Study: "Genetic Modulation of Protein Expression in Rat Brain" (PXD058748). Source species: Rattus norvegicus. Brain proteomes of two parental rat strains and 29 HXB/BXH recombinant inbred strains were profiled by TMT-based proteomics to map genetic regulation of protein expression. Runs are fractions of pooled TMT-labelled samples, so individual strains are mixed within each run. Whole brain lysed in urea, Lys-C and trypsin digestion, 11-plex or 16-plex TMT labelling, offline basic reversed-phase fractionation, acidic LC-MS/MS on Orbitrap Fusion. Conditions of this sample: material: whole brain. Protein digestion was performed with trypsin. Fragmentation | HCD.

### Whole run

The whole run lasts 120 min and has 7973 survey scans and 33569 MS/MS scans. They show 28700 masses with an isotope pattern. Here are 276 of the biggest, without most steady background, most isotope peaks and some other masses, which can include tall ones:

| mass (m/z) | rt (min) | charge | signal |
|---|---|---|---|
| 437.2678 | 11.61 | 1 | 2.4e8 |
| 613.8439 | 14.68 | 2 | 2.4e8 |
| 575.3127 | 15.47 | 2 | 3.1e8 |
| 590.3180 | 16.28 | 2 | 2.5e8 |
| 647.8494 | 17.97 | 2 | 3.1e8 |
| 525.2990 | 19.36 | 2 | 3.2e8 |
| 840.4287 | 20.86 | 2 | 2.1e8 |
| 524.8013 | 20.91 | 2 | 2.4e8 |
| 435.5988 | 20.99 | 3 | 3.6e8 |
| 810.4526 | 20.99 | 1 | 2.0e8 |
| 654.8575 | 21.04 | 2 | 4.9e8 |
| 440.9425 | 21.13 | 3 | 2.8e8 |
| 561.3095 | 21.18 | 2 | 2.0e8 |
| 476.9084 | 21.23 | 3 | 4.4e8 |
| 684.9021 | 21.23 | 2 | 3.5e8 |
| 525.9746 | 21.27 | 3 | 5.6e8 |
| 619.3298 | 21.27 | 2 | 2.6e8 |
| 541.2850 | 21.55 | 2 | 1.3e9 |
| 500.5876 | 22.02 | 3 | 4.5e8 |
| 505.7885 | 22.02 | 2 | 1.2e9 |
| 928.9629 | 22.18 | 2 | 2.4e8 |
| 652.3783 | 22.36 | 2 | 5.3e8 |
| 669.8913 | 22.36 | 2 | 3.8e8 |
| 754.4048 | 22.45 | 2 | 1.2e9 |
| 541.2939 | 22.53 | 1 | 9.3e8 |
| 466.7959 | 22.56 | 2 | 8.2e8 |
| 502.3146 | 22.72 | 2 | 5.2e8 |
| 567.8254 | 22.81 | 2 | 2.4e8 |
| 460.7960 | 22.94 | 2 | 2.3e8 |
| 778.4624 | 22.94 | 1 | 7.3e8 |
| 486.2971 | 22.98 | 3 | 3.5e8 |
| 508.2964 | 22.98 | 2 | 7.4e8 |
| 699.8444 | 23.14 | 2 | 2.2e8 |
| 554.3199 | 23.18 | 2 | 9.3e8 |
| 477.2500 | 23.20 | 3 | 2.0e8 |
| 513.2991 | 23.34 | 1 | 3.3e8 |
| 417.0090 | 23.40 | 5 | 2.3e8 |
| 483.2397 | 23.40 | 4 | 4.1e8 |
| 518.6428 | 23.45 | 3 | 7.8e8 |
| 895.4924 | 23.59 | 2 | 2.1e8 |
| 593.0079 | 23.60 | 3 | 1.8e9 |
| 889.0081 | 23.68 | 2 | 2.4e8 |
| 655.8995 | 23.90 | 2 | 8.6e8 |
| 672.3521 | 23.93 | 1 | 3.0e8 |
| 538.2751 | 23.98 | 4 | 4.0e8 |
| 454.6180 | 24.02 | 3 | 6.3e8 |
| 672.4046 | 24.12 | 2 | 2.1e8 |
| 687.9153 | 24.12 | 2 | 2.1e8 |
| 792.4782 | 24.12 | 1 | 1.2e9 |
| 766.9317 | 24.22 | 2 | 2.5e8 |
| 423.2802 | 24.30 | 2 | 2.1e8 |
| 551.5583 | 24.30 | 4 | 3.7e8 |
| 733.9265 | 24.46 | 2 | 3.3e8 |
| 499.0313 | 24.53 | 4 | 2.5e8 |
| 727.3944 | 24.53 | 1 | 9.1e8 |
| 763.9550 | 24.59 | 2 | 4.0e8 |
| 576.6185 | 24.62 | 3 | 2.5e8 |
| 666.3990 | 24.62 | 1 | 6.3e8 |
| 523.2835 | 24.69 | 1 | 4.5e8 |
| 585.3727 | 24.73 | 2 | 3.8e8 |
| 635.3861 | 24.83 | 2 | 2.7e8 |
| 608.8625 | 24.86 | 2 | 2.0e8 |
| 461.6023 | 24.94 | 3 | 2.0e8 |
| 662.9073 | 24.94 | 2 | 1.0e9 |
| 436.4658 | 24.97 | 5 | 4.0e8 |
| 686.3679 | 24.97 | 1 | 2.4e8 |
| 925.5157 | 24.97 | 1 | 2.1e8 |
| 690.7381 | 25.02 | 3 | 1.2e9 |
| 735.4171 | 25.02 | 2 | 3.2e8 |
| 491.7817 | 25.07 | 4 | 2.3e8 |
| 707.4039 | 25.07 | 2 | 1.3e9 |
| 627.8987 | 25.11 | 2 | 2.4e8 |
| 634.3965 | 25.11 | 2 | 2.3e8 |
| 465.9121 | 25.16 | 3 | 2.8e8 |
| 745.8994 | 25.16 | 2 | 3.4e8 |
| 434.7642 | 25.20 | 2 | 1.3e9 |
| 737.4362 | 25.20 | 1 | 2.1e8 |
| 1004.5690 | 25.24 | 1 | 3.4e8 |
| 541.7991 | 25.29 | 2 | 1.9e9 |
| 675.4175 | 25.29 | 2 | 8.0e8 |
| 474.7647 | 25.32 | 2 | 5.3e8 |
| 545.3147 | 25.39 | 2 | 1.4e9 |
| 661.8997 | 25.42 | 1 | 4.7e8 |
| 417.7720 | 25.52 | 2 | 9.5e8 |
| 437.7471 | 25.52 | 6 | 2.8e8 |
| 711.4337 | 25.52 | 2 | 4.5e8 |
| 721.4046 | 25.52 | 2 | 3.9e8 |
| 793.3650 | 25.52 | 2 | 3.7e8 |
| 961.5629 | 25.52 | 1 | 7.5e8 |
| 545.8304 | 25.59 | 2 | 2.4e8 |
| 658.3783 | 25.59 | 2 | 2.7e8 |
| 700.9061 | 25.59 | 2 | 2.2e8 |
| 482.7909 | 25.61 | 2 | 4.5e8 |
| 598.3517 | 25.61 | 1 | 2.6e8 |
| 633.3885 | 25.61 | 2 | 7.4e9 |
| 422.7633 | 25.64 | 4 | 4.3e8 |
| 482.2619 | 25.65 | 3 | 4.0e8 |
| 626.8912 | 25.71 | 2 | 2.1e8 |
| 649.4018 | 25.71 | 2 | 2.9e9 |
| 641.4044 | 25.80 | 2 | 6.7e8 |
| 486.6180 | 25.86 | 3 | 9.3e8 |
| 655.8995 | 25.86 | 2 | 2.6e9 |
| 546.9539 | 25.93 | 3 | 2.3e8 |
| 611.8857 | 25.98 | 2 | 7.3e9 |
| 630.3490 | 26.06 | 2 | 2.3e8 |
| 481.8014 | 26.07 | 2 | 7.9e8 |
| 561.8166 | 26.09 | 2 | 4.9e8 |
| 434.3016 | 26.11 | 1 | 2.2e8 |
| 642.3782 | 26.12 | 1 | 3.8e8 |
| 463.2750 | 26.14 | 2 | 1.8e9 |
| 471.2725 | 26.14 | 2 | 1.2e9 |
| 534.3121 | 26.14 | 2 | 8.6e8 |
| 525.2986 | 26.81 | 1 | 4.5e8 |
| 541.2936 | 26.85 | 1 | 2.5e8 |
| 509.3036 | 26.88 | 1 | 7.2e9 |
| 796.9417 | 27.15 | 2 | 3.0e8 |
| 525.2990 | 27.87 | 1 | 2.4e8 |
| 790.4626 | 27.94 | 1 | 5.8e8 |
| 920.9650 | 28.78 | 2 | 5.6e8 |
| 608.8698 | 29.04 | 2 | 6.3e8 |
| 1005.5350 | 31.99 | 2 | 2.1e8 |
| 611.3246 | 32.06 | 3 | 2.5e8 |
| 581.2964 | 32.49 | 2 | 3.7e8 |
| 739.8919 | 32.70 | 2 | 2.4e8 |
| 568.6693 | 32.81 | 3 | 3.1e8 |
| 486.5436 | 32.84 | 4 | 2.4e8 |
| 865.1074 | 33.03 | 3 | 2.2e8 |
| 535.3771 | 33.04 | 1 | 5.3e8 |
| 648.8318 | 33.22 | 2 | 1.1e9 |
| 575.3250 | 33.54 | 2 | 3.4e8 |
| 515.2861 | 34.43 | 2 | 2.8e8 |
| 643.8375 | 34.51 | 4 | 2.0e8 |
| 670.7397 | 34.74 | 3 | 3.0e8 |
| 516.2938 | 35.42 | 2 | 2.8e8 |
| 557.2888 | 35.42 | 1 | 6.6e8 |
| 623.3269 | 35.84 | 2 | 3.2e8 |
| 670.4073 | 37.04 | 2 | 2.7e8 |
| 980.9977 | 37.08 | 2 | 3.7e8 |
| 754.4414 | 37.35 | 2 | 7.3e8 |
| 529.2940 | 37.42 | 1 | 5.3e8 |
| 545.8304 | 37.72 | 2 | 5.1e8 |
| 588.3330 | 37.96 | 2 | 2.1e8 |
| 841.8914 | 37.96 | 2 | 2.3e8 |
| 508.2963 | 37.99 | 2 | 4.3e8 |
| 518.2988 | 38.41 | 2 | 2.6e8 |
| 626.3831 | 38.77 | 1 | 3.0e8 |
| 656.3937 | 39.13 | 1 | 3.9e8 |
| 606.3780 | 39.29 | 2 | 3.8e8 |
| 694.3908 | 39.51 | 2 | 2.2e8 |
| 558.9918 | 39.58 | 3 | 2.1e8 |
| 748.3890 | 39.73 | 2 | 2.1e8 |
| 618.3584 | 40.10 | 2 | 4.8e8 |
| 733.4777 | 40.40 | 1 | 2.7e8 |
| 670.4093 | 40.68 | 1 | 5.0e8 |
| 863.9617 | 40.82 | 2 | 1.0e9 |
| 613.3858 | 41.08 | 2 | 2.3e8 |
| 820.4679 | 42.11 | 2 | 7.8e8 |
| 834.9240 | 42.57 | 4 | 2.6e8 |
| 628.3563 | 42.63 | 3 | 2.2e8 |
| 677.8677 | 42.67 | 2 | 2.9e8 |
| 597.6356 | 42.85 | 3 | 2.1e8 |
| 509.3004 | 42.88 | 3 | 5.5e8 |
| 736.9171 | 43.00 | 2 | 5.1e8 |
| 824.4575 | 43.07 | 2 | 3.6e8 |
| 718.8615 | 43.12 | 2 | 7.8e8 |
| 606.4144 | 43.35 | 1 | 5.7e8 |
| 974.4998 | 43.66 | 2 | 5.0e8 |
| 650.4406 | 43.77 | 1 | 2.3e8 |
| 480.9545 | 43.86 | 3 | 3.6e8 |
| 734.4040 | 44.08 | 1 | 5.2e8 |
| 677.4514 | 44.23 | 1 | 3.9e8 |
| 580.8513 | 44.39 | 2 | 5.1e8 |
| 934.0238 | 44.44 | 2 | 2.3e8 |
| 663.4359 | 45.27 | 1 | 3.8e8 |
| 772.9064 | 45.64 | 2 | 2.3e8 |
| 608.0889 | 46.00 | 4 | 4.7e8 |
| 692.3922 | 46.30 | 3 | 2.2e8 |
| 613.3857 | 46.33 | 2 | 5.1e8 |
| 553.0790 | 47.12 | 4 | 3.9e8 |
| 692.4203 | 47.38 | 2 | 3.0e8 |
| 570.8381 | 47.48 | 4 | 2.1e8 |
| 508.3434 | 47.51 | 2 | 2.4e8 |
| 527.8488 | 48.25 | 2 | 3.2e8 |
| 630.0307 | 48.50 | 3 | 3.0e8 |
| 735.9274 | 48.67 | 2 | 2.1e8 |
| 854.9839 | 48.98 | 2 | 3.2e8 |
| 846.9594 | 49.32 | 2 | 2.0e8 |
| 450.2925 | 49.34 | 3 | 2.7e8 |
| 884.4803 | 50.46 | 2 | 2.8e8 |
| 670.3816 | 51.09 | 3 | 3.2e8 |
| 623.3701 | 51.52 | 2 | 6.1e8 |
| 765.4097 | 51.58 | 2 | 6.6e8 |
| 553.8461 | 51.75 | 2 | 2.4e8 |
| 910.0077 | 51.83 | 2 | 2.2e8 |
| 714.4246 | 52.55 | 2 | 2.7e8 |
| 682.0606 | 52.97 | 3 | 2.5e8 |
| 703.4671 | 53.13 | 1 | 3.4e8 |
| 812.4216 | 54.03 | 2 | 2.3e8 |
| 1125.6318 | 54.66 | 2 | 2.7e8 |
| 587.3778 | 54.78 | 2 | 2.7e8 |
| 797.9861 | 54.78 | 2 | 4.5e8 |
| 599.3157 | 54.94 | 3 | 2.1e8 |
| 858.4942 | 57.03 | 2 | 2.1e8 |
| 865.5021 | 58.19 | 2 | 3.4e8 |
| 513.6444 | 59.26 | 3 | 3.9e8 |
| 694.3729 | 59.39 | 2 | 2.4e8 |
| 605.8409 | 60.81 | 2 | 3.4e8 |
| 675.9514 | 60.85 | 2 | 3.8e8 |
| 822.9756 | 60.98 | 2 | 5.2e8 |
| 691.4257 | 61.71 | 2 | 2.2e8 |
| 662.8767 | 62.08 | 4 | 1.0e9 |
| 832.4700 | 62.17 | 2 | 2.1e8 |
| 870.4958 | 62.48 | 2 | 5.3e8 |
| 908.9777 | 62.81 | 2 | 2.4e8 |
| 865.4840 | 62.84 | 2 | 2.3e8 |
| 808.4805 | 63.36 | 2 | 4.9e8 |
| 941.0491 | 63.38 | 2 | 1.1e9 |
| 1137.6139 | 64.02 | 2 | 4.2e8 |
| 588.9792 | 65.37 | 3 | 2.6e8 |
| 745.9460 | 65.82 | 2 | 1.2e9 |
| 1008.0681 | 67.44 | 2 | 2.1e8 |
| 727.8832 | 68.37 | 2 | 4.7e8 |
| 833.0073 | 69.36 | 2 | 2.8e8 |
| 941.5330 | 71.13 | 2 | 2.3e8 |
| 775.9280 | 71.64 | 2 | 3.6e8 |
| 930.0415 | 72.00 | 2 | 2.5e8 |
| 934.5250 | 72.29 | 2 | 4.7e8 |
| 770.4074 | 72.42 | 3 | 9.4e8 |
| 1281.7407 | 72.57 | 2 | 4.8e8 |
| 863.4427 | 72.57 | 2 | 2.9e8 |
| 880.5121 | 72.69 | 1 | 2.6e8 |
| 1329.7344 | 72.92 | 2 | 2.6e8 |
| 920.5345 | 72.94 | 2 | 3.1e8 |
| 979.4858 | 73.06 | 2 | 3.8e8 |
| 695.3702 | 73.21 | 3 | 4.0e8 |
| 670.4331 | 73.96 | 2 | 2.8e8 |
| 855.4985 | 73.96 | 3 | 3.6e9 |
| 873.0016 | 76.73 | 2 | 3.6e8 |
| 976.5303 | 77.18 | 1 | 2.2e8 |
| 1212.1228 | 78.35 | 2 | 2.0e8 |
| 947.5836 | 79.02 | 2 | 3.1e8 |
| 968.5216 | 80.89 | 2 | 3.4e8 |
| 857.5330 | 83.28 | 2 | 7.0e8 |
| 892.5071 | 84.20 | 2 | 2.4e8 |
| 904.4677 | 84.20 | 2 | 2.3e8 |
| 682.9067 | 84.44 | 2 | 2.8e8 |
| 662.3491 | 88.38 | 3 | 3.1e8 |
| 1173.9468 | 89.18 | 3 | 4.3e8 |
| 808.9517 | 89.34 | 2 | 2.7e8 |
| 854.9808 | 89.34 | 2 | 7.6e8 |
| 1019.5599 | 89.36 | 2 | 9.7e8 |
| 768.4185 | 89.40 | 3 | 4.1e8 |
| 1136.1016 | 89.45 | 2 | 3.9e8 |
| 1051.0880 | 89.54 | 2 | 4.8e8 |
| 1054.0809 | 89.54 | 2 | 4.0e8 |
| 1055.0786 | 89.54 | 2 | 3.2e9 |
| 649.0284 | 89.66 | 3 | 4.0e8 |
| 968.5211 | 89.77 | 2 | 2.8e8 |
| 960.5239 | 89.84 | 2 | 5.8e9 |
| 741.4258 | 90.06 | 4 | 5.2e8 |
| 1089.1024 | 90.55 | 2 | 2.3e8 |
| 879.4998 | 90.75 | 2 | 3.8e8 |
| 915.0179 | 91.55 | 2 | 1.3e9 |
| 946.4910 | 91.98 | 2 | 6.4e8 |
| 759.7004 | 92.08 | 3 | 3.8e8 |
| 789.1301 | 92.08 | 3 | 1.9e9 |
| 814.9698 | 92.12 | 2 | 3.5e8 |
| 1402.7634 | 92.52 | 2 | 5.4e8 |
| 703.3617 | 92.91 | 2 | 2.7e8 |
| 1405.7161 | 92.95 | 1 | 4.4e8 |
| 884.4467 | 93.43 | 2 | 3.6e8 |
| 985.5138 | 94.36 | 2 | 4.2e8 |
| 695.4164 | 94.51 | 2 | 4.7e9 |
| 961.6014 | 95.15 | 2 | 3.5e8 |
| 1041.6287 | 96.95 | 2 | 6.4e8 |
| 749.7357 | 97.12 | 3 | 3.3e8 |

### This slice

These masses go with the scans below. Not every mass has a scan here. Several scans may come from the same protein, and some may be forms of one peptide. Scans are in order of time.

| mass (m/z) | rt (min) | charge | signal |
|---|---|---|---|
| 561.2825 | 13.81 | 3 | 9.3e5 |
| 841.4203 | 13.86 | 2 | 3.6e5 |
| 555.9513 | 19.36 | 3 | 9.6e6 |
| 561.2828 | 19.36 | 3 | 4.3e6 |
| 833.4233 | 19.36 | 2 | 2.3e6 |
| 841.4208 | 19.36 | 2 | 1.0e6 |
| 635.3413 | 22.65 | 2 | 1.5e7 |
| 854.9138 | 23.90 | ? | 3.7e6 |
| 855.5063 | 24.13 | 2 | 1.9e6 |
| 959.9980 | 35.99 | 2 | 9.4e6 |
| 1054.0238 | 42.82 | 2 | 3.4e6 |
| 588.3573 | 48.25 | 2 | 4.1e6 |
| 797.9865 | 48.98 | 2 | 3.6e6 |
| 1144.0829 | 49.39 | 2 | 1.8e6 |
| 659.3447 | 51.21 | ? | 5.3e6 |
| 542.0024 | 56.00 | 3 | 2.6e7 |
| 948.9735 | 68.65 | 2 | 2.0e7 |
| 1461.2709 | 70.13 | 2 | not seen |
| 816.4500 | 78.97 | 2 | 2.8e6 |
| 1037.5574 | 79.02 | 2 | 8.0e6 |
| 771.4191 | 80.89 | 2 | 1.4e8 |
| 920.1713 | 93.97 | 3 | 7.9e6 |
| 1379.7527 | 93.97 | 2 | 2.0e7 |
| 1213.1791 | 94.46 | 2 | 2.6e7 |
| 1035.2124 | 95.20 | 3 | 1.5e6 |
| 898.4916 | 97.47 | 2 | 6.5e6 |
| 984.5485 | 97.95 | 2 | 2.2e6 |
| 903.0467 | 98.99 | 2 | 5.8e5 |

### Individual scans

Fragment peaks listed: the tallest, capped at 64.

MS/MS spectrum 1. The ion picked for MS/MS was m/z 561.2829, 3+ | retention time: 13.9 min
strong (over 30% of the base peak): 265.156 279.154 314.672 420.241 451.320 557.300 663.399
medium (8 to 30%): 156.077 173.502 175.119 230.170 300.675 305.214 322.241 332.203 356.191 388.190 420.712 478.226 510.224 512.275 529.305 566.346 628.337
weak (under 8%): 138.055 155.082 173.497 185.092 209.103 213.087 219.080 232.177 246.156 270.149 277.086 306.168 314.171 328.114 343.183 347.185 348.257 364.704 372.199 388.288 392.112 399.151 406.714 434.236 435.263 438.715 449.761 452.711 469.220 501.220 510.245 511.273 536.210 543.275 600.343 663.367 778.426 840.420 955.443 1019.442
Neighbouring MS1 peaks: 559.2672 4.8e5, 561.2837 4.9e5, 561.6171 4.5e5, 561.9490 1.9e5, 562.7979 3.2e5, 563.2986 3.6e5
Likeliest peptide: (+304.21)-DHAM(+15.99)EDPDK(+304.21) [0.99]
Assignments: 279.15 b2++ | 314.67 b3++ | 663.40 y3 | 420.24 b1 | 451.32 y1 | 557.30 b2 | 388.19 b4++ | 566.35 y2 | 628.34 b3 | 332.20 y3++ | 305.21 whole tag | 529.31 a2 | 510.22 b6++ | 600.34 a3 | 778.43 y4 | 955.44 b6-CH4SO | 213.09 internal-DP | 452.71 b5++ | 185.09 internal-DP-CO | 277.09 internal-M(+15.99)E | 392.11 internal-M(+15.99)ED | 501.22 b6-H2O++ | 270.15 b2-H2O++ | 328.11 internal-DPD | 1019.44 b6 | 209.10 internal-HA | 219.08 internal-AM(+15.99) | 840.42 b5-CH4SO

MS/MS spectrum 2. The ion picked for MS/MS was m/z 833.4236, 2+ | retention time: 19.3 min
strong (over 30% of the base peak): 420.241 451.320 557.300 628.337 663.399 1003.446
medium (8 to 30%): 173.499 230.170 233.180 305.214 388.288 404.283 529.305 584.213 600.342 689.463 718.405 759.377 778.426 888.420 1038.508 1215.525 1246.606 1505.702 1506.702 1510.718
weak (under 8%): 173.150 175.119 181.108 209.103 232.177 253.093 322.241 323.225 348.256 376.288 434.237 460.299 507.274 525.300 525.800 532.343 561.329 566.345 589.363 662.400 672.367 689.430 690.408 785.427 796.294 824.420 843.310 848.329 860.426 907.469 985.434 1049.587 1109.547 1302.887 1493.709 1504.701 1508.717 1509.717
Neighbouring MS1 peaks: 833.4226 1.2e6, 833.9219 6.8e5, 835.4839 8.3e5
Compared with scan 1, the neutral mass is about 15.99 Da lighter. Shared peaks include that scan's b1, b2, b3, y1, y2, y3 and y4. Shifted by that mass: that scan's b6 to 1003.45.
Likeliest peptide: (+304.21)-DHAMEDPDK(+304.21) [0.99]
Assignments: 663.40 y3 | 1003.45 b6 | 420.24 b1 | 451.32 y1 | 557.30 b2 | 628.34 b3 | 305.21 whole tag | 888.42 b5 | 759.38 b4 | 600.34 a3 | 778.43 y4 | 1038.51 y6 | 529.31 a2 | 1215.53 b8 | 1246.61 y8 | 985.43 b6-H2O | 1109.55 y7 | 907.47 y5 | 566.35 y2 | 209.10 internal-HA | 824.42 parent-H2O++ | 860.43 a5 | 181.11 internal-HA-CO

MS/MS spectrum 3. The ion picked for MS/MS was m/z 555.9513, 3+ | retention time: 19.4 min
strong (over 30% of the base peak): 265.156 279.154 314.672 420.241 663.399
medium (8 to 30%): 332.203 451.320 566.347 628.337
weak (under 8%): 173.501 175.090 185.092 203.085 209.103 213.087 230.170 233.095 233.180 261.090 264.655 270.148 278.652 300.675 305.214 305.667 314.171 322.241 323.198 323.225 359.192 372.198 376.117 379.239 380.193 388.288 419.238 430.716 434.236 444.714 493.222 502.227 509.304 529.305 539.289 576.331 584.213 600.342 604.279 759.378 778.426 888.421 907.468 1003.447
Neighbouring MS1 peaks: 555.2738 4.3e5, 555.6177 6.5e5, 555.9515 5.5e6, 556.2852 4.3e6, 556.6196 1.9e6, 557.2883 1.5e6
The same neutral mass as scan 2, in a different charge state and at about the same time. Shared peaks include that scan's b4, b5, b6, y1, y2, y3, y4 and y5.
Likeliest peptide: (+304.21)-DHAMEDPDK(+304.21) [0.99]
Assignments: 279.15 b2++ | 314.67 b3++ | 420.24 b1 | 663.40 y3 | 451.32 y1 | 566.35 y2 | 332.20 y3++ | 628.34 b3 | 305.21 whole tag | 529.31 a2 | 380.19 b4++ | 502.23 b6++ | 444.71 b5++ | 270.15 b2-H2O++ | 600.34 a3 | 185.09 internal-DP-CO | 778.43 y4 | 213.09 internal-DP | 305.67 b3-H2O++ | 1003.45 b6 | 376.12 internal-MED | 175.09 internal-AM-CO | 907.47 y5 | 261.09 internal-ME | 759.38 b4 | 203.09 internal-AM | 209.10 internal-HA | 888.42 b5 | 233.10 internal-ME-CO | 539.29 b2-H2O | 493.22 b6-H2O++ | 323.20 y3-H2O++

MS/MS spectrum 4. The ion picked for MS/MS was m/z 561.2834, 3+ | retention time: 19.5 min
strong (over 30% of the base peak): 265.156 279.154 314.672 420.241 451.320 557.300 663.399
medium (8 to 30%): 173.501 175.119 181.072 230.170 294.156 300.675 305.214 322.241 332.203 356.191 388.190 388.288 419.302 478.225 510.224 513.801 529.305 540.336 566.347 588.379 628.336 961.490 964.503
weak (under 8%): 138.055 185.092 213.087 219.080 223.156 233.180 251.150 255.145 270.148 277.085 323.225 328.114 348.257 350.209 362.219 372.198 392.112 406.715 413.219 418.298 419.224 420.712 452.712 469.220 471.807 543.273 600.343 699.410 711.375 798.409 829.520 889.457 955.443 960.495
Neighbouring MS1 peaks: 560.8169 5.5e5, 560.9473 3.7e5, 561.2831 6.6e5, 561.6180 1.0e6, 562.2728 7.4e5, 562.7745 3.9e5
Same precursor as scan 1, but 6 min later. Shared peaks include scan 1's b3++, b4++, b5++, b6++, y1, y2, y3 and y3++.
Likeliest peptide: (+304.21)-DHAM(+15.99)EDPDK(+304.21) [0.99]
Assignments: 279.15 b2++ | 314.67 b3++ | 663.40 y3 | 451.32 y1 | 420.24 b1 | 557.30 b2 | 388.19 b4++ | 566.35 y2 | 305.21 whole tag | 332.20 y3++ | 628.34 b3 | 529.31 a2 | 510.22 b6++ | 328.11 internal-DPD | 392.11 internal-M(+15.99)ED | 600.34 a3 | 452.71 b5++ | 955.44 b6-CH4SO | 213.09 internal-DP | 185.09 internal-DP-CO | 219.08 internal-AM(+15.99) | 270.15 b2-H2O++ | 889.46 y5-H2O | 711.38 b4-CH4SO | 277.09 internal-M(+15.99)E

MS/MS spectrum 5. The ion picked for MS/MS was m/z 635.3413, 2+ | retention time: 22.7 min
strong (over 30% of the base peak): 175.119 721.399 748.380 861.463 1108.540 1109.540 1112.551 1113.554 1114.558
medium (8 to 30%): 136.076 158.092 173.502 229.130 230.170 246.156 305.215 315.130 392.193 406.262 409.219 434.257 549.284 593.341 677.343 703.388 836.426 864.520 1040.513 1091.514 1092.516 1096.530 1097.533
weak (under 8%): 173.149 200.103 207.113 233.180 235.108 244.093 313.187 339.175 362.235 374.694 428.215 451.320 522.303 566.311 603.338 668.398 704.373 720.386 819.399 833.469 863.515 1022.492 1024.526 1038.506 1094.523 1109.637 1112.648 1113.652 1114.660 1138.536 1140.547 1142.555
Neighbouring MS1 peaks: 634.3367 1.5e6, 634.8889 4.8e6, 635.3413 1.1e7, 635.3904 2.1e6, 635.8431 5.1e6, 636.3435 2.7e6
Likeliest peptide: (+304.21)-EDQALYAR [0.99]
Assignments: 721.40 y6 | 175.12 y1 | 748.38 b4 | 861.46 b5 | 136.08 Imm-Y | 836.43 y7 | 549.28 b2 | 677.34 b3 | 406.26 a1 | 392.19 y3-NH3 | 434.26 b1 | 305.22 whole tag | 158.09 y1-NH3 | 229.13 y2-NH3 | 246.16 y2 | 593.34 y5 | 315.13 internal-DQA | 409.22 y3 | 235.11 internal-YA | 704.37 y6-NH3 | 1024.53 b6 | 207.11 internal-YA-CO | 720.39 a4 | 313.19 internal-QAL | 833.47 a5 | 428.22 internal-DQAL | 244.09 internal-DQ | 522.30 y4 | 819.40 y7-NH3 | 200.10 internal-QA

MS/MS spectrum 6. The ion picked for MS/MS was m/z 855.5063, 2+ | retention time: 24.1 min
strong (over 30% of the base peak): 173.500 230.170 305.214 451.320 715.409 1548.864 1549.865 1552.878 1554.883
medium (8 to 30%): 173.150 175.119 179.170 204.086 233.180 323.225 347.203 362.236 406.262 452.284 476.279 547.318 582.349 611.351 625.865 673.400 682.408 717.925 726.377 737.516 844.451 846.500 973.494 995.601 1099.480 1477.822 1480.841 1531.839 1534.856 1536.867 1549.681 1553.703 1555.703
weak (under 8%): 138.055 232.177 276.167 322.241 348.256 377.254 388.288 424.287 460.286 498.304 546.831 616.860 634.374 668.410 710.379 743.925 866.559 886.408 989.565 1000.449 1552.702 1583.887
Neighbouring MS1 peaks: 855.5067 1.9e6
Likeliest peptide: (+304.21)-K(+304.21)EEPASLATR [0.99]
Assignments: 715.41 y7 | 305.21 whole tag | 175.12 y1 | 844.45 y8 | 846.50 parent-H2O++ | 995.60 b3 | 973.49 y9 | 682.41 b7++ | 625.87 b6++ | 737.52 b1 | 717.93 b8++ | 582.35 b5++ | 673.40 b7-H2O++ | 547.32 y5 | 347.20 y3 | 616.86 b6-H2O++ | 460.29 y4 | 866.56 b2 | 276.17 y2
Further peaks fit a co-eluting peptide: (+304.21)-GNSFNC(+57.02)DC(+57.02)K(+304.21), 2+, precursor 855.41. Ions: 451.32 y1 | 476.28 b2 | 611.35 y2 | 710.38 b4 | 726.38 y3 | 886.41 y4 | 1000.45 y5 | 1099.48 b7

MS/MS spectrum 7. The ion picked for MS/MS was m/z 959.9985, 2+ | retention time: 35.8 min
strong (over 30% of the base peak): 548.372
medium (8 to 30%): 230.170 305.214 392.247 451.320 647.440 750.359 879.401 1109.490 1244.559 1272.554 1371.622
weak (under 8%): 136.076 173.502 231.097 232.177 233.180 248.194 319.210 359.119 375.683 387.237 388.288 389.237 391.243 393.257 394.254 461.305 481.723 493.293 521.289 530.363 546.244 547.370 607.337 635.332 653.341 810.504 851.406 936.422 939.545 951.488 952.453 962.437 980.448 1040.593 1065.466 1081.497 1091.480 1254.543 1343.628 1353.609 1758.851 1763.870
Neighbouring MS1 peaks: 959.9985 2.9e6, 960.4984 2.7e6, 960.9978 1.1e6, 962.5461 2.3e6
Likeliest peptide: (+304.21)-SENDETEYVPK(+304.21) [0.99]
Assignments: 548.37 y2 | 1109.49 b7 | 1272.55 b8 | 750.36 b4 | 1371.62 b9 | 879.40 b5 | 451.32 y1 | 305.21 whole tag | 392.25 b1 | 1244.56 a8 | 647.44 y3 | 980.45 b6 | 521.29 b2 | 136.08 Imm-Y | 635.33 b3 | 1081.50 a7 | 1091.48 b7-H2O | 810.50 y4 | 952.45 a6 | 851.41 a5 | 1343.63 a9 | 493.29 a2 | 530.36 y2-H2O | 951.49 parent-NH3++ | 1254.54 b8-H2O | 962.44 b6-H2O | 1040.59 y6 | 607.34 a3 | 1353.61 b9-H2O | 939.55 y5 | 359.12 internal-END | 231.10 internal-ET

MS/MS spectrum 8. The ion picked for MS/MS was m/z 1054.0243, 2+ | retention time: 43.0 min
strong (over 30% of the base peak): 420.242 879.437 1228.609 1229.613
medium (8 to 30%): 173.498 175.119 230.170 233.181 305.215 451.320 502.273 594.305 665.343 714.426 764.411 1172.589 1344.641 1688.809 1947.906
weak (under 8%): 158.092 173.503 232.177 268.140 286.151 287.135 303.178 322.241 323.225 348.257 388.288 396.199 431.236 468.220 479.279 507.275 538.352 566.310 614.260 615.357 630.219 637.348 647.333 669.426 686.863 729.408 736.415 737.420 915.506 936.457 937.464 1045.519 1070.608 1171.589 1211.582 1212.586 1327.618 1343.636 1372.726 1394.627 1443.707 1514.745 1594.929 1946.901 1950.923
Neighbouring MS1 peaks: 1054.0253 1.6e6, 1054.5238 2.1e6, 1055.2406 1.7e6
Likeliest peptide: (+304.21)-DSSAVDGPC(+57.02)AEVLAQQR [0.99]
Assignments: 1228.61 y11 | 879.44 b6 | 420.24 b1 | 665.34 b4 | 764.41 b5 | 175.12 y1 | 305.22 whole tag | 594.31 b3 | 714.43 y6 | 502.27 y4 | 1344.64 y12 iso1 | 1343.64 y12 | 937.46 b7 iso1 | 936.46 b7 | 303.18 y2 | 1045.52 parent-NH3++ | 637.35 a4 | 507.28 b2 | 615.36 y5 | 431.24 y3 | 286.15 y2-NH3 | 647.33 b4-H2O | 1171.59 y10 | 566.31 a3 | 736.42 a5 | 479.28 a2 | 1212.59 y11-NH3 iso1 | 1211.58 y11-NH3 | 158.09 y1-NH3

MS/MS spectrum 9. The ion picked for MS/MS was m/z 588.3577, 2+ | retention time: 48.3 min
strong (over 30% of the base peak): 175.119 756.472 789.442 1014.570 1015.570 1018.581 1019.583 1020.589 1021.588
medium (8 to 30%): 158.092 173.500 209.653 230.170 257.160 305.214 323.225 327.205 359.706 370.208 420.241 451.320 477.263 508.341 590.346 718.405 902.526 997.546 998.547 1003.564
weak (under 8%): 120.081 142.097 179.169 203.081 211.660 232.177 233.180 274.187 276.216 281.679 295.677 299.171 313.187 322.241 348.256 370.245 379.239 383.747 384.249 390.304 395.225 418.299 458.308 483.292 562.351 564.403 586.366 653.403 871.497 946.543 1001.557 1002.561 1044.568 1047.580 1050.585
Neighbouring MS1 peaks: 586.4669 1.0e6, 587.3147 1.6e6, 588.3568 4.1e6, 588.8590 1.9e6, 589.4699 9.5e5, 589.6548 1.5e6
Likeliest peptide: (+304.21)-DGIQALVR [0.99]
Assignments: 756.47 y7 | 175.12 y1 | 789.44 b5 | 305.21 whole tag | 718.41 b4 | 590.35 b3 | 420.24 b1 | 477.26 b2 | 902.53 b6 | 158.09 y1-NH3 | 257.16 y2-NH3 | 370.21 internal-GIQA | 458.31 y4 | 562.35 a3 | 274.19 y2 | 299.17 internal-GIQ | 586.37 y5 | 313.19 internal-IQA | 370.25 y3-NH3

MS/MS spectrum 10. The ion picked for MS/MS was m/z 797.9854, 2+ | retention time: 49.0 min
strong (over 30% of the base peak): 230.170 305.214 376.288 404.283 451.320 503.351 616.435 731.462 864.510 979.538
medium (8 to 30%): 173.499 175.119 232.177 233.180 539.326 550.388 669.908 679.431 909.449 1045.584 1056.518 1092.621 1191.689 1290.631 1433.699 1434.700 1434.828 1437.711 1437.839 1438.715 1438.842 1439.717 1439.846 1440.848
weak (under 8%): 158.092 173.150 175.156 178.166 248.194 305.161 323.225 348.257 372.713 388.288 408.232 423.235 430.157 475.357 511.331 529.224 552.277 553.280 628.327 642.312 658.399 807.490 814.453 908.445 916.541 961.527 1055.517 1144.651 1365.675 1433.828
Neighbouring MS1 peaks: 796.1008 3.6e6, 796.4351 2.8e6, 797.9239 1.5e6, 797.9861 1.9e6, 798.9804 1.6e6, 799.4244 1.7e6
Likeliest peptide: (+304.21)-VVLDGQDLK(+304.21) [0.40]; else (+304.21)-VVLGDQDLK(+304.21) [0.35]
Two adjacent residues could be the other way round.
Assignments (best match): 404.28 b1 | 503.35 b2 | 451.32 y1 | 864.51 y5 | 979.54 y6 | 305.21 whole tag | 731.46 b4 | 616.44 b3 | 376.29 a1 | 1092.62 y7 | 1191.69 y8 | 679.43 y3 | 475.36 a2 | 1144.65 b8 | 807.49 y4 | 961.53 y6-H2O | 916.54 b6

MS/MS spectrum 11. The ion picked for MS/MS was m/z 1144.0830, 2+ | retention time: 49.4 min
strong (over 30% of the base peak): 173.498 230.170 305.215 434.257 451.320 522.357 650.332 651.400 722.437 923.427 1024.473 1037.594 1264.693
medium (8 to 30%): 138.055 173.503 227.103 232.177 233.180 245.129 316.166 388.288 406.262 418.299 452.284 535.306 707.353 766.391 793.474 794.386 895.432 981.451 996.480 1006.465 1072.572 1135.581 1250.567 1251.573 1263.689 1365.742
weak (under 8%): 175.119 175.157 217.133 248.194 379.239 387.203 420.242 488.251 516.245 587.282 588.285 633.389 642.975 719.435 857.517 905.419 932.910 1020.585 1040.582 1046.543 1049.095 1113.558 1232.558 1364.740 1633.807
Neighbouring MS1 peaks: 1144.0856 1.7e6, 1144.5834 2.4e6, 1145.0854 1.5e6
Likeliest peptide: (+304.21)-ETDGSETPEPFAAEAK(+304.21) [0.99]
Assignments: 451.32 y1 | 522.36 y2 | 650.33 b3 | 434.26 b1 | 1024.47 b7 | 1037.59 y7 | 923.43 b6 | 305.22 whole tag | 722.44 y4 | 651.40 y3 | 1251.57 b9 iso1 | 1263.69 y9 | 406.26 a1 | 793.47 y5 | 1006.47 b7-H2O | 1250.57 b9 | 766.39 a5 | 794.39 b5 | 316.17 internal-PFA | 227.10 internal-PE | 245.13 internal-PF | 895.43 a6 | 535.31 b2 | 1365.74 y10 iso1 | 996.48 a7 | 707.35 b4 | 905.42 b6-H2O | 217.13 internal-PF-CO | 587.28 internal-PFAAEA | 516.25 internal-PFAAE | 387.20 internal-PFAA | 633.39 y3-H2O | 1364.74 y10 | 1232.56 b9-H2O

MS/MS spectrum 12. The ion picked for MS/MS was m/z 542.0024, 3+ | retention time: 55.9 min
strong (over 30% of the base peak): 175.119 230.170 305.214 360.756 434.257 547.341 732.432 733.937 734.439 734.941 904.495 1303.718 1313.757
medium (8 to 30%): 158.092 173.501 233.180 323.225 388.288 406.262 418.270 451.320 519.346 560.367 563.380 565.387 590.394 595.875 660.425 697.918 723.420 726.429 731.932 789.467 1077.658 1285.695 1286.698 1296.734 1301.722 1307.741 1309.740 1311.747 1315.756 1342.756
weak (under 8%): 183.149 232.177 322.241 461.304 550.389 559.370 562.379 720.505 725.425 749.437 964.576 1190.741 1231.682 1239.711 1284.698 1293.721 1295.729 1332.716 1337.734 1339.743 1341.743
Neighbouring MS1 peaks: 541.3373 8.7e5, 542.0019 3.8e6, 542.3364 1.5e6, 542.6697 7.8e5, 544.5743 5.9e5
Likeliest peptide: (+304.21)-EIIEDIK(+304.21)R [0.99]
Assignments: 360.76 y3++ | 175.12 y1 | 434.26 b1 | 547.34 b2 | 904.50 b5 | 305.21 whole tag | 660.43 b3 | 418.27 y4++ | 590.39 y2-NH3 | 1077.66 y6 | 789.47 b4 | 595.88 y7++ | 158.09 y1-NH3 | 519.35 a2 | 406.26 a1 | 720.51 y3 | 964.58 y5 | 1190.74 y7

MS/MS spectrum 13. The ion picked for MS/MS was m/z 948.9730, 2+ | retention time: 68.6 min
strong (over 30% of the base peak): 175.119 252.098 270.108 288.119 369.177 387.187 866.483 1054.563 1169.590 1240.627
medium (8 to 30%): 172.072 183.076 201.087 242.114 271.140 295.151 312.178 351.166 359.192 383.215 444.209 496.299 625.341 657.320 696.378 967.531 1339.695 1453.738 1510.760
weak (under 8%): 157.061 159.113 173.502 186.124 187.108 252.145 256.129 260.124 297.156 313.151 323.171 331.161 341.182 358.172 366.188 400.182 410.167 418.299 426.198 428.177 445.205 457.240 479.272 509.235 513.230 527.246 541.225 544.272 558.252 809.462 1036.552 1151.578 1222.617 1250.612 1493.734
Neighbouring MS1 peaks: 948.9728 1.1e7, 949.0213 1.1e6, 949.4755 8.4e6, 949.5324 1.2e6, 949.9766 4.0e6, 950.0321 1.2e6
Likeliest peptide: (+42.01)-ASSVGNVADSTGLAELAHR [0.99]
Assignments: 270.11 b3-H2O | 1240.63 y12 | 369.18 b4-H2O | 1054.56 y10 | 1169.59 y11 | 175.12 y1 | 387.19 b4 | 866.48 y8 | 288.12 b3 | 496.30 y4 | 444.21 b5 | 696.38 y6 | 1510.76 y15 | 383.22 y3 | 657.32 b7 | 271.14 internal-VGN | 967.53 y9 | 312.18 y2 | 1339.70 y13 | 625.34 y5 | 183.08 b2-H2O | 201.09 b2 | 172.07 internal-GN | 295.15 y2-NH3 | 359.19 a4 | 1453.74 y14 | 426.20 b5-H2O | 1493.73 y15-NH3 | 400.18 internal-NVAD | 1222.62 y12-H2O | 558.25 b6 | 159.11 internal-SV-CO | 541.23 b6-NH3 | 809.46 y7 | 187.11 internal-SV | 358.17 internal-SVGN | 366.19 y3-NH3 | 260.12 a3 | 1036.55 y10-H2O | 331.16 internal-SSVG | 479.27 y4-NH3 | 1151.58 y11-H2O

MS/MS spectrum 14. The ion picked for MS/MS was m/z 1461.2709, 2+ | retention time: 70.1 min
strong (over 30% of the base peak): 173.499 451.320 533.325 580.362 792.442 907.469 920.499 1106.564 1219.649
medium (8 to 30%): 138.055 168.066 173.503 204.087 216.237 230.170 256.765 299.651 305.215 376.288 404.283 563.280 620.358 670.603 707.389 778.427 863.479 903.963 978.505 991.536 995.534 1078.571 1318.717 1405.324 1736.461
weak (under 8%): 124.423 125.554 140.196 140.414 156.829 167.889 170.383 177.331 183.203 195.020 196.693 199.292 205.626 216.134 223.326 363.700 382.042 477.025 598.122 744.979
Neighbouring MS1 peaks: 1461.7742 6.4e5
Likeliest peptide: (+304.21)-VESSAEAQIVPEDSALAGAPDEK(+304.21) [0.99]
Assignments: 792.44 y4 | 1106.56 b8 | 451.32 y1 | 907.47 b6 | 580.36 y2 | 1219.65 b9 | 920.50 y6 | 533.33 b2 | 1318.72 b10 | 978.51 b7 | 404.28 b1 | 863.48 y5 | 991.54 y7 | 778.43 b5 | 620.36 b3 | 305.22 whole tag | 707.39 b4 | 376.29 a1 | 1078.57 a8

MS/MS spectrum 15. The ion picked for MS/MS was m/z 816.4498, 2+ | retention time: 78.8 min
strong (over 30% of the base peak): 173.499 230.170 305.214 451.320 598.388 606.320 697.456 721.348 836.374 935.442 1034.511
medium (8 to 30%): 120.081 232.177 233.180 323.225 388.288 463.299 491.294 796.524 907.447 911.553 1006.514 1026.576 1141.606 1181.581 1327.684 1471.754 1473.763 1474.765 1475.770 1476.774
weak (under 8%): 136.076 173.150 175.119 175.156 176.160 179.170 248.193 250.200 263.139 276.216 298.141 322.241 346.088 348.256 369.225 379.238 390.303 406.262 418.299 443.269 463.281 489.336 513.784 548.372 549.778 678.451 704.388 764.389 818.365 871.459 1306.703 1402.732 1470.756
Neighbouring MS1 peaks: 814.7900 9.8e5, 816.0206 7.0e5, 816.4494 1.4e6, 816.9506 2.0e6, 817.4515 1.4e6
Likeliest peptide: (+304.21)-WDDDVVFK(+304.21) [0.99]
Assignments: 836.37 b4 | 451.32 y1 | 598.39 y2 | 305.21 whole tag | 935.44 b5 | 1034.51 b6 | 697.46 y3 | 606.32 b2 | 721.35 b3 | 463.30 a1 | 491.29 b1 | 796.52 y4 | 907.45 a5 | 1181.58 b7 | 120.08 Imm-F | 1141.61 y7 | 911.55 y5 | 1026.58 y6 | 1006.51 a6 | 346.09 internal-DDD | 818.37 b4-H2O

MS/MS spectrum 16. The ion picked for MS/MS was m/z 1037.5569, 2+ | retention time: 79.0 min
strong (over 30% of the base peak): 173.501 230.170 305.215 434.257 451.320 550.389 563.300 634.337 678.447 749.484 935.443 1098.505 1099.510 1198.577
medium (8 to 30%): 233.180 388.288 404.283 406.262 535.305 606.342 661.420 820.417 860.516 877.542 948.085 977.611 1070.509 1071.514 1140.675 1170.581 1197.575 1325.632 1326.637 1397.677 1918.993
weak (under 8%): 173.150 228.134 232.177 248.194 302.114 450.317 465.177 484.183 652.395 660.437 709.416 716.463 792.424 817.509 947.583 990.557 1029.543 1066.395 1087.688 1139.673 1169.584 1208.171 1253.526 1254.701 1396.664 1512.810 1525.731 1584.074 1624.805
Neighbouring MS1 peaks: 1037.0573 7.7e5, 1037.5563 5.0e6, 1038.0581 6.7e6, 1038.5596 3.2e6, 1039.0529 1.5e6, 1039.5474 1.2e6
Likeliest peptide: (+304.21)-EEAWDYVQAQVK(+304.21) [0.99]
Assignments: 451.32 y1 | 935.44 b5 | 634.34 b3 | 563.30 b2 | 434.26 b1 | 550.39 y2 | 305.22 whole tag | 749.48 y4 | 678.45 y3 | 1098.51 b6 | 877.54 y5 | 820.42 b4 | 1197.58 b7 | 406.26 a1 | 661.42 y3-NH3 | 535.31 a2 | 860.52 y5-NH3 | 1071.51 a6 iso1 | 1070.51 a6 | 1325.63 b8 | 1170.58 a7 iso1 | 606.34 a3 | 1254.70 y8 | 465.18 internal-WDY | 1396.66 b9 | 792.42 a4 | 228.13 internal-VQ | 1139.67 y7 | 1169.58 a7 | 302.11 internal-WD | 660.44 y3-H2O

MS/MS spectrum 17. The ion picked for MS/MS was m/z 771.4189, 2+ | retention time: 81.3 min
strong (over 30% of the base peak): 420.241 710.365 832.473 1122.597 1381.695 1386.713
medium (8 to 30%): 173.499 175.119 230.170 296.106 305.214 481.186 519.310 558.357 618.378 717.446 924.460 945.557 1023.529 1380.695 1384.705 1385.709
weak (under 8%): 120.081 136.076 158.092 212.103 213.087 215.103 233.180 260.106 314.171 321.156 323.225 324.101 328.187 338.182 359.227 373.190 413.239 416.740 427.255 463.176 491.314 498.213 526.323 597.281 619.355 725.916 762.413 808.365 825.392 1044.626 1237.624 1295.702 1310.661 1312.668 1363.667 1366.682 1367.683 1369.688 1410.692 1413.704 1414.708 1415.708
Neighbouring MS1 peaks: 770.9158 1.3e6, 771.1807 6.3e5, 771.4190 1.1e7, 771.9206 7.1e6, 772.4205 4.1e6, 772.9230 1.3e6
Likeliest peptide: (+304.21)-DVVVDLVC(+57.02)YR [0.99]
Assignments: 710.37 y5 | 832.47 b5 | 1122.60 y9 | 420.24 b1 | 618.38 b3 | 175.12 y1 | 519.31 b2 | 481.19 y3-NH3 | 945.56 b6 | 296.11 internal-C(+57.02)Y-CO | 305.21 whole tag | 924.46 y7 | 1023.53 y8 | 717.45 b4 | 321.16 y2-NH3 | 338.18 y2 | 825.39 y6 | 498.21 y3 | 158.09 y1-NH3 | 324.10 internal-C(+57.02)Y | 427.26 internal-VVDL | 597.28 y4 | 1044.63 b7 | 314.17 internal-VVD | 413.24 internal-VVVD | 373.19 internal-LVC(+57.02) | 215.10 internal-VD | 328.19 internal-VDL | 136.08 Imm-Y | 808.37 y6-NH3 | 491.31 a2 | 260.11 internal-VC(+57.02) | 762.41 parent-H2O++

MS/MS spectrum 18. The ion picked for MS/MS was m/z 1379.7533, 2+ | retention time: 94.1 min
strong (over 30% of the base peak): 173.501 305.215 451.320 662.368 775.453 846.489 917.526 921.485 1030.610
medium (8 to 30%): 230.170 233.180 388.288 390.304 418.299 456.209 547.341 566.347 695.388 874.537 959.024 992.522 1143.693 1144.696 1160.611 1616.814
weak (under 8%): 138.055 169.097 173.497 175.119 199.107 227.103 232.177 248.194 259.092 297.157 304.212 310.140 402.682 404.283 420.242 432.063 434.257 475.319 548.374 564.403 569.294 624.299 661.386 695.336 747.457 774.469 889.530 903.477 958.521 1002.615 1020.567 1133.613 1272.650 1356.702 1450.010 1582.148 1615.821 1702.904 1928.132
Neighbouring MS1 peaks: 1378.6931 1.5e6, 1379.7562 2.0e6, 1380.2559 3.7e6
Likeliest peptide: (+304.21)-IEDLAAILPTEQPAAPEEDK(+304.21) [0.99]
Assignments: 917.53 b6 | 921.49 y5 | 846.49 b5 | 451.32 y1 | 662.37 b3 | 1030.61 b7 | 305.22 whole tag | 775.45 b4 | 418.30 b1 | 1160.61 y8 | 1144.70 b8 iso1 | 1143.69 b8 | 992.52 y6 | 390.30 a1 | 456.21 internal-PTEQ | 695.39 y3 | 566.35 y2 | 547.34 b2 | 903.48 y5-H2O | 747.46 a4 | 199.11 internal-PT | 889.53 a6 | 259.09 internal-EE | 624.30 internal-PTEQPA | 1615.82 y12 | 169.10 internal-PA | 1002.62 a7 | 227.10 internal-PE | 297.16 internal-QPA

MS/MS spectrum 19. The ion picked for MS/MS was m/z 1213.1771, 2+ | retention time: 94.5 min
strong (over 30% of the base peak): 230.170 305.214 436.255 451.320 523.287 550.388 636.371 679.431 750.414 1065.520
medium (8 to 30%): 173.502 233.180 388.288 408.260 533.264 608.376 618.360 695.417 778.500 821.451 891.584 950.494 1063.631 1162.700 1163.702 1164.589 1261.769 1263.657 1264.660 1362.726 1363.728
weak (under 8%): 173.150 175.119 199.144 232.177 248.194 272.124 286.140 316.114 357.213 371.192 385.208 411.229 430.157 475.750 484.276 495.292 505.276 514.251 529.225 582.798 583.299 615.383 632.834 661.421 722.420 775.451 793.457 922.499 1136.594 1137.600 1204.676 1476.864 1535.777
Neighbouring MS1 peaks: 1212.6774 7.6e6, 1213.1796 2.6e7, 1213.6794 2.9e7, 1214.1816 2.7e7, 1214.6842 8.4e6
Likeliest peptide: (+304.21)-MSINAEDVVVGDLVEVK(+304.21) [0.99]
Assignments: 451.32 y1 | 436.26 b1 | 1065.52 b7 | 523.29 b2 | 550.39 y2 | 679.43 y3 | 305.21 whole tag | 750.41 b4 | 636.37 b3 | 1164.59 b8 | 1264.66 b9 iso1 | 821.45 b5 | 1063.63 y7 | 408.26 a1 | 1263.66 b9 | 891.58 y5 | 950.49 b6 | 778.50 y4 | 608.38 a3 | 618.36 b3-H2O | 1363.73 b10 iso1 | 1362.73 b10 | 1163.70 y8 iso1 | 1162.70 y8 | 1261.77 y9 | 661.42 y3-H2O | 495.29 a2 | 505.28 b2-H2O | 385.21 internal-VGDL | 1137.60 a8 iso1 | 430.16 internal-NAED | 272.12 internal-VGD | 1136.59 a8 | 316.11 internal-AED | 371.19 internal-VVGD | 199.14 internal-VV | 286.14 internal-GDL | 722.42 a4 | 922.50 a6 | 793.46 a5 | 1204.68 parent-NH3++

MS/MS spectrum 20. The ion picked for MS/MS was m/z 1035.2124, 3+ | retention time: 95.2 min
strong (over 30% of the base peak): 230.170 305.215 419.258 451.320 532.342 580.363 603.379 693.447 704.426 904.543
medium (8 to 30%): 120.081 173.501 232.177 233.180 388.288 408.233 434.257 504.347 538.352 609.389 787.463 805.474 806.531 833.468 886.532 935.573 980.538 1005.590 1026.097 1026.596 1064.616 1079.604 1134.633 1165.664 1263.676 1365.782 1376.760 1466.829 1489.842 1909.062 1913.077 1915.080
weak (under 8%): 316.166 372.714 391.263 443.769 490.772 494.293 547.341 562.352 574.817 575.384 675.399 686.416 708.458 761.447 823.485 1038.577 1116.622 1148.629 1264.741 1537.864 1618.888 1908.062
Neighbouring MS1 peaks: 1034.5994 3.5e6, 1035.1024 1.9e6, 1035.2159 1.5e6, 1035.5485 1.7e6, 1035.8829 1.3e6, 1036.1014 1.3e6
Likeliest peptide: (+304.21)-EIQSAFVSVLSENDELSQDVASK(+304.21) [0.99]
Assignments: 451.32 y1 | 305.22 whole tag | 805.47 y5-H2O | 1263.68 y9-NH3 | 833.47 b5 | 609.39 y3 | 538.35 y2 | 980.54 b6 | 1134.63 y8-NH3 | 120.08 Imm-F | 1079.60 b7 | 434.26 b1 | 708.46 y4 | 1038.58 y7 | 547.34 b2 | 1148.63 b8-H2O | 823.49 y5 | 675.40 b3
Further peaks fit a co-eluting peptide: (+304.21)-NLATTVTEEILEK(+304.21), 2+, precursor 1035.10. Ions: 532.34 b2 | 580.36 y2 | 603.38 b3 | 693.45 y3 | 704.43 b4 | 806.53 y4 | 904.54 b6 | 935.57 y5 | 1005.59 b7 | 1064.62 y6 | 1165.66 y7 | 1365.78 y9 | 1376.76 b10 | 1466.83 y10 | 1489.84 b11 | 1537.86 y11 | 1618.89 b12

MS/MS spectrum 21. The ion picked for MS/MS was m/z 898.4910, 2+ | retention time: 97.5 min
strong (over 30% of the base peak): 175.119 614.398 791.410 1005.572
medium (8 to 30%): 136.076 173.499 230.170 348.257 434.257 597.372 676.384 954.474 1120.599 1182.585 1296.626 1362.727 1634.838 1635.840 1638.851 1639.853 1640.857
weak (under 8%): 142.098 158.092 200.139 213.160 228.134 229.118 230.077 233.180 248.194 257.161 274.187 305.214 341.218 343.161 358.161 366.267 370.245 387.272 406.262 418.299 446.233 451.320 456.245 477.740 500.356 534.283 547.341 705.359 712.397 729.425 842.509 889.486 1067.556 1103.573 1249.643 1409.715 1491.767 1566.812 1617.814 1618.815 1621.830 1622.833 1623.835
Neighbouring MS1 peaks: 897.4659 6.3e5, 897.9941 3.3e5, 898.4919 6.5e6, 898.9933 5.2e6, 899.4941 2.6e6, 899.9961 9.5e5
Likeliest peptide: (+304.21)-ELEDYIDNLLVR [0.99]
Assignments: 614.40 y5 | 1005.57 y8 | 175.12 y1 | 791.41 b4 | 434.26 b1 | 954.47 b5 | 1182.59 b7 | 1120.60 y9 | 1362.73 y11 | 597.37 y5-NH3 | 676.38 b3 | 136.08 Imm-Y | 1296.63 b8 | 500.36 y4 | 547.34 b2 | 305.21 whole tag | 257.16 y2-NH3 | 406.26 a1 | 274.19 y2 | 1067.56 b6 | 343.16 internal-IDN | 1249.64 y10 | 729.43 y6 | 370.25 y3-NH3 | 387.27 y3 | 341.22 internal-NLL | 842.51 y7 | 889.49 parent-H2O++ | 228.13 internal-NL | 158.09 y1-NH3 | 230.08 internal-DN | 200.14 internal-NL-CO | 1409.72 b9 | 456.25 internal-IDNL | 358.16 internal-LED | 712.40 y6-NH3 | 229.12 internal-ID | 213.16 internal-LV | 1103.57 y9-NH3

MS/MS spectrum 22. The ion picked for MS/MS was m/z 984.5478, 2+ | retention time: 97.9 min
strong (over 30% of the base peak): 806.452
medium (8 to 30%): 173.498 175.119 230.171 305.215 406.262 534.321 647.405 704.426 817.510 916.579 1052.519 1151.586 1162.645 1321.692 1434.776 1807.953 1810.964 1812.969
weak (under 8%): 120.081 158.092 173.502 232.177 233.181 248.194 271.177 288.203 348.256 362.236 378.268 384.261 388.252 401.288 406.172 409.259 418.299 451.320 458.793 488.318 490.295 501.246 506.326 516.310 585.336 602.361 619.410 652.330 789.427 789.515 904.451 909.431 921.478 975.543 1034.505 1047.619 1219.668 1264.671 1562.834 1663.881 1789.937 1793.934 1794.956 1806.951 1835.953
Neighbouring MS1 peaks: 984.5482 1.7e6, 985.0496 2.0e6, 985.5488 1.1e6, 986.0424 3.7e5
Likeliest peptide: (+304.21)-TQLGLVMDGFNSLLR [0.99]
Assignments: 806.45 y7 | 406.26 b1 | 175.12 y1 | 817.51 b5 | 534.32 b2 | 1321.69 y12 | 704.43 b4 | 916.58 b6 | 647.41 b3 | 1151.59 y10 | 305.22 whole tag | 1052.52 y9 | 1434.78 y13 | 1162.65 b8 | 921.48 y8 | 619.41 a3 | 378.27 a1 | 1264.67 y11 | 1562.83 y14 | 516.31 b2-H2O | 506.33 a2 | 488.32 y4 | 288.20 y2 | 789.52 a5 | 1047.62 b7 | 271.18 y2-NH3 | 975.54 parent-H2O++ | 401.29 y3 | 1663.88 b13-NH3 | 120.08 Imm-F | 585.34 y5-NH3 | 789.43 y7-NH3 | 158.09 y1-NH3 | 406.17 internal-GFNS | 904.45 y8-NH3 | 602.36 y5 | 1219.67 b9 | 1034.51 y9-H2O | 384.26 y3-NH3

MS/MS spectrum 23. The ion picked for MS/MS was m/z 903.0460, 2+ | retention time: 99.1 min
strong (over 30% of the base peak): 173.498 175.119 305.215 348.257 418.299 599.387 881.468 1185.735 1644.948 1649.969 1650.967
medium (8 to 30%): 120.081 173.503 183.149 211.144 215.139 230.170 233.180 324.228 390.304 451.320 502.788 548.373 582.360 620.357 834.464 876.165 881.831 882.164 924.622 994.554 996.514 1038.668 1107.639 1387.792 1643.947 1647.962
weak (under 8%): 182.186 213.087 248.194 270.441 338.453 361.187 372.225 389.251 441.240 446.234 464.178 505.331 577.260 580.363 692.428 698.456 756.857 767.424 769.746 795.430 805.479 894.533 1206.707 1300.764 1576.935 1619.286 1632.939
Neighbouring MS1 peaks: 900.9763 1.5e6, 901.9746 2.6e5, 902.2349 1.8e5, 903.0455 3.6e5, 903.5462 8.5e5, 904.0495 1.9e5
Likeliest peptide: (+304.21)-ISDFNLIVPILTR [0.99]
Assignments: 1185.74 y10 | 418.30 b1 | 599.39 y5 | 881.47 b5 | 305.22 whole tag | 175.12 y1 | 390.30 a1 | 620.36 b3 | 1387.79 y12 | 1107.64 b7 | 994.55 b6 | 120.08 Imm-F | 324.23 internal-PIL | 1038.67 y9 | 924.62 y8 | 582.36 y5-NH3 | 1300.76 y11 | 372.23 y3-NH3 | 698.46 y6 | 767.42 b4 | 505.33 b2 | 1206.71 b8 | 894.53 parent-NH3++ | 389.25 y3 | 464.18 internal-SDFN

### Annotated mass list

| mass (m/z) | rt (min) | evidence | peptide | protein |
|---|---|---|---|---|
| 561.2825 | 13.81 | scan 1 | (+304.21)-DHAM(+15.99)EDPDK(+304.21) | Ube2o |
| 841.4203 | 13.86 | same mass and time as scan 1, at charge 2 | (+304.21)-DHAM(+15.99)EDPDK(+304.21) | Ube2o |
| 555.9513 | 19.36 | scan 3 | (+304.21)-DHAMEDPDK(+304.21) | Ube2o |
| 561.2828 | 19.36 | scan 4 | (+304.21)-DHAM(+15.99)EDPDK(+304.21) | Ube2o |
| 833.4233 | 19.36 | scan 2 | (+304.21)-DHAMEDPDK(+304.21) | Ube2o |
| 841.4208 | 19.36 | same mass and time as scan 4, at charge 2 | (+304.21)-DHAM(+15.99)EDPDK(+304.21) | Ube2o |
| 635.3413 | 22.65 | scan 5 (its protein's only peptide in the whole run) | (+304.21)-EDQALYAR | Dnph1 (rests on one peptide) |
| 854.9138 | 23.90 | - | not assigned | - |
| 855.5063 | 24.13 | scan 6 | (+304.21)-K(+304.21)EEPASLATR | Rasal1 |
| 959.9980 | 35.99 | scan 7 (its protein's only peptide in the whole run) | (+304.21)-SENDETEYVPK(+304.21) | Tfrc (rests on one peptide) |
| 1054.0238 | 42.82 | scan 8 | (+304.21)-DSSAVDGPC(+57.02)AEVLAQQR | Rasal1 |
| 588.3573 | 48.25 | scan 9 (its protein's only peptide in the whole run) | (+304.21)-DGIQALVR | Fbxl20 (rests on one peptide) |
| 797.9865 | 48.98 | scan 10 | (+304.21)-VVLDGQDLK(+304.21) (only a guess) | - |
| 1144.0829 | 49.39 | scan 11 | (+304.21)-ETDGSETPEPFAAEAK(+304.21) | Snd1 |
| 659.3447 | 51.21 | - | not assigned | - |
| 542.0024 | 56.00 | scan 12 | (+304.21)-EIIEDIK(+304.21)R | Atp8a1 |
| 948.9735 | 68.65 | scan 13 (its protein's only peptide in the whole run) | (+42.01)-ASSVGNVADSTGLAELAHR | Ogt (rests on one peptide) |
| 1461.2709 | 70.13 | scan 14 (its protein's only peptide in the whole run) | (+304.21)-VESSAEAQIVPEDSALAGAPDEK(+304.21) | Map2 (rests on one peptide) |
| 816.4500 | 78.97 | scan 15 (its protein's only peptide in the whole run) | (+304.21)-WDDDVVFK(+304.21) | Cwc15 (rests on one peptide) |
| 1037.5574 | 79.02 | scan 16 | (+304.21)-EEAWDYVQAQVK(+304.21) | Cd82 |
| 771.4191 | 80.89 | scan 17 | (+304.21)-DVVVDLVC(+57.02)YR | Ogdh (or a close relative) |
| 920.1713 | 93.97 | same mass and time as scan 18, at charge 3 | (+304.21)-IEDLAAILPTEQPAAPEEDK(+304.21) | Ube2o |
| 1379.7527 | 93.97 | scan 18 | (+304.21)-IEDLAAILPTEQPAAPEEDK(+304.21) | Ube2o |
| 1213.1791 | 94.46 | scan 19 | (+304.21)-MSINAEDVVVGDLVEVK(+304.21) | Atp1a1 |
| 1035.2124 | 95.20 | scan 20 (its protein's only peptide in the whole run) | (+304.21)-EIQSAFVSVLSENDELSQDVASK(+304.21) | Ecpas (rests on one peptide) |
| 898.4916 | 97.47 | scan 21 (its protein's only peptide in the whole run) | (+304.21)-ELEDYIDNLLVR | Rab11fip1 (rests on one peptide) |
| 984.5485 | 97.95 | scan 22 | (+304.21)-TQLGLVMDGFNSLLR | Sacm1l |
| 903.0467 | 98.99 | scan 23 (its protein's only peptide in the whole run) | (+304.21)-ISDFNLIVPILTR | Dnajc28 (rests on one peptide) |

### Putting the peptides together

- Scans 1, 2, 3, 4 and 18: 2 peptides of (E3-independent) E2 ubiquitin-conjugating enzyme (Ube2o, A0A8I6A0W6). These scans cover residues 407-415 and 753-772 of its 1291 residues.
- Scans 6 and 8: 2 peptides of RAS protein activator like 1 (Rasal1, D3ZHY9). These scans cover residues 576-585 and 761-777 of its 801 residues.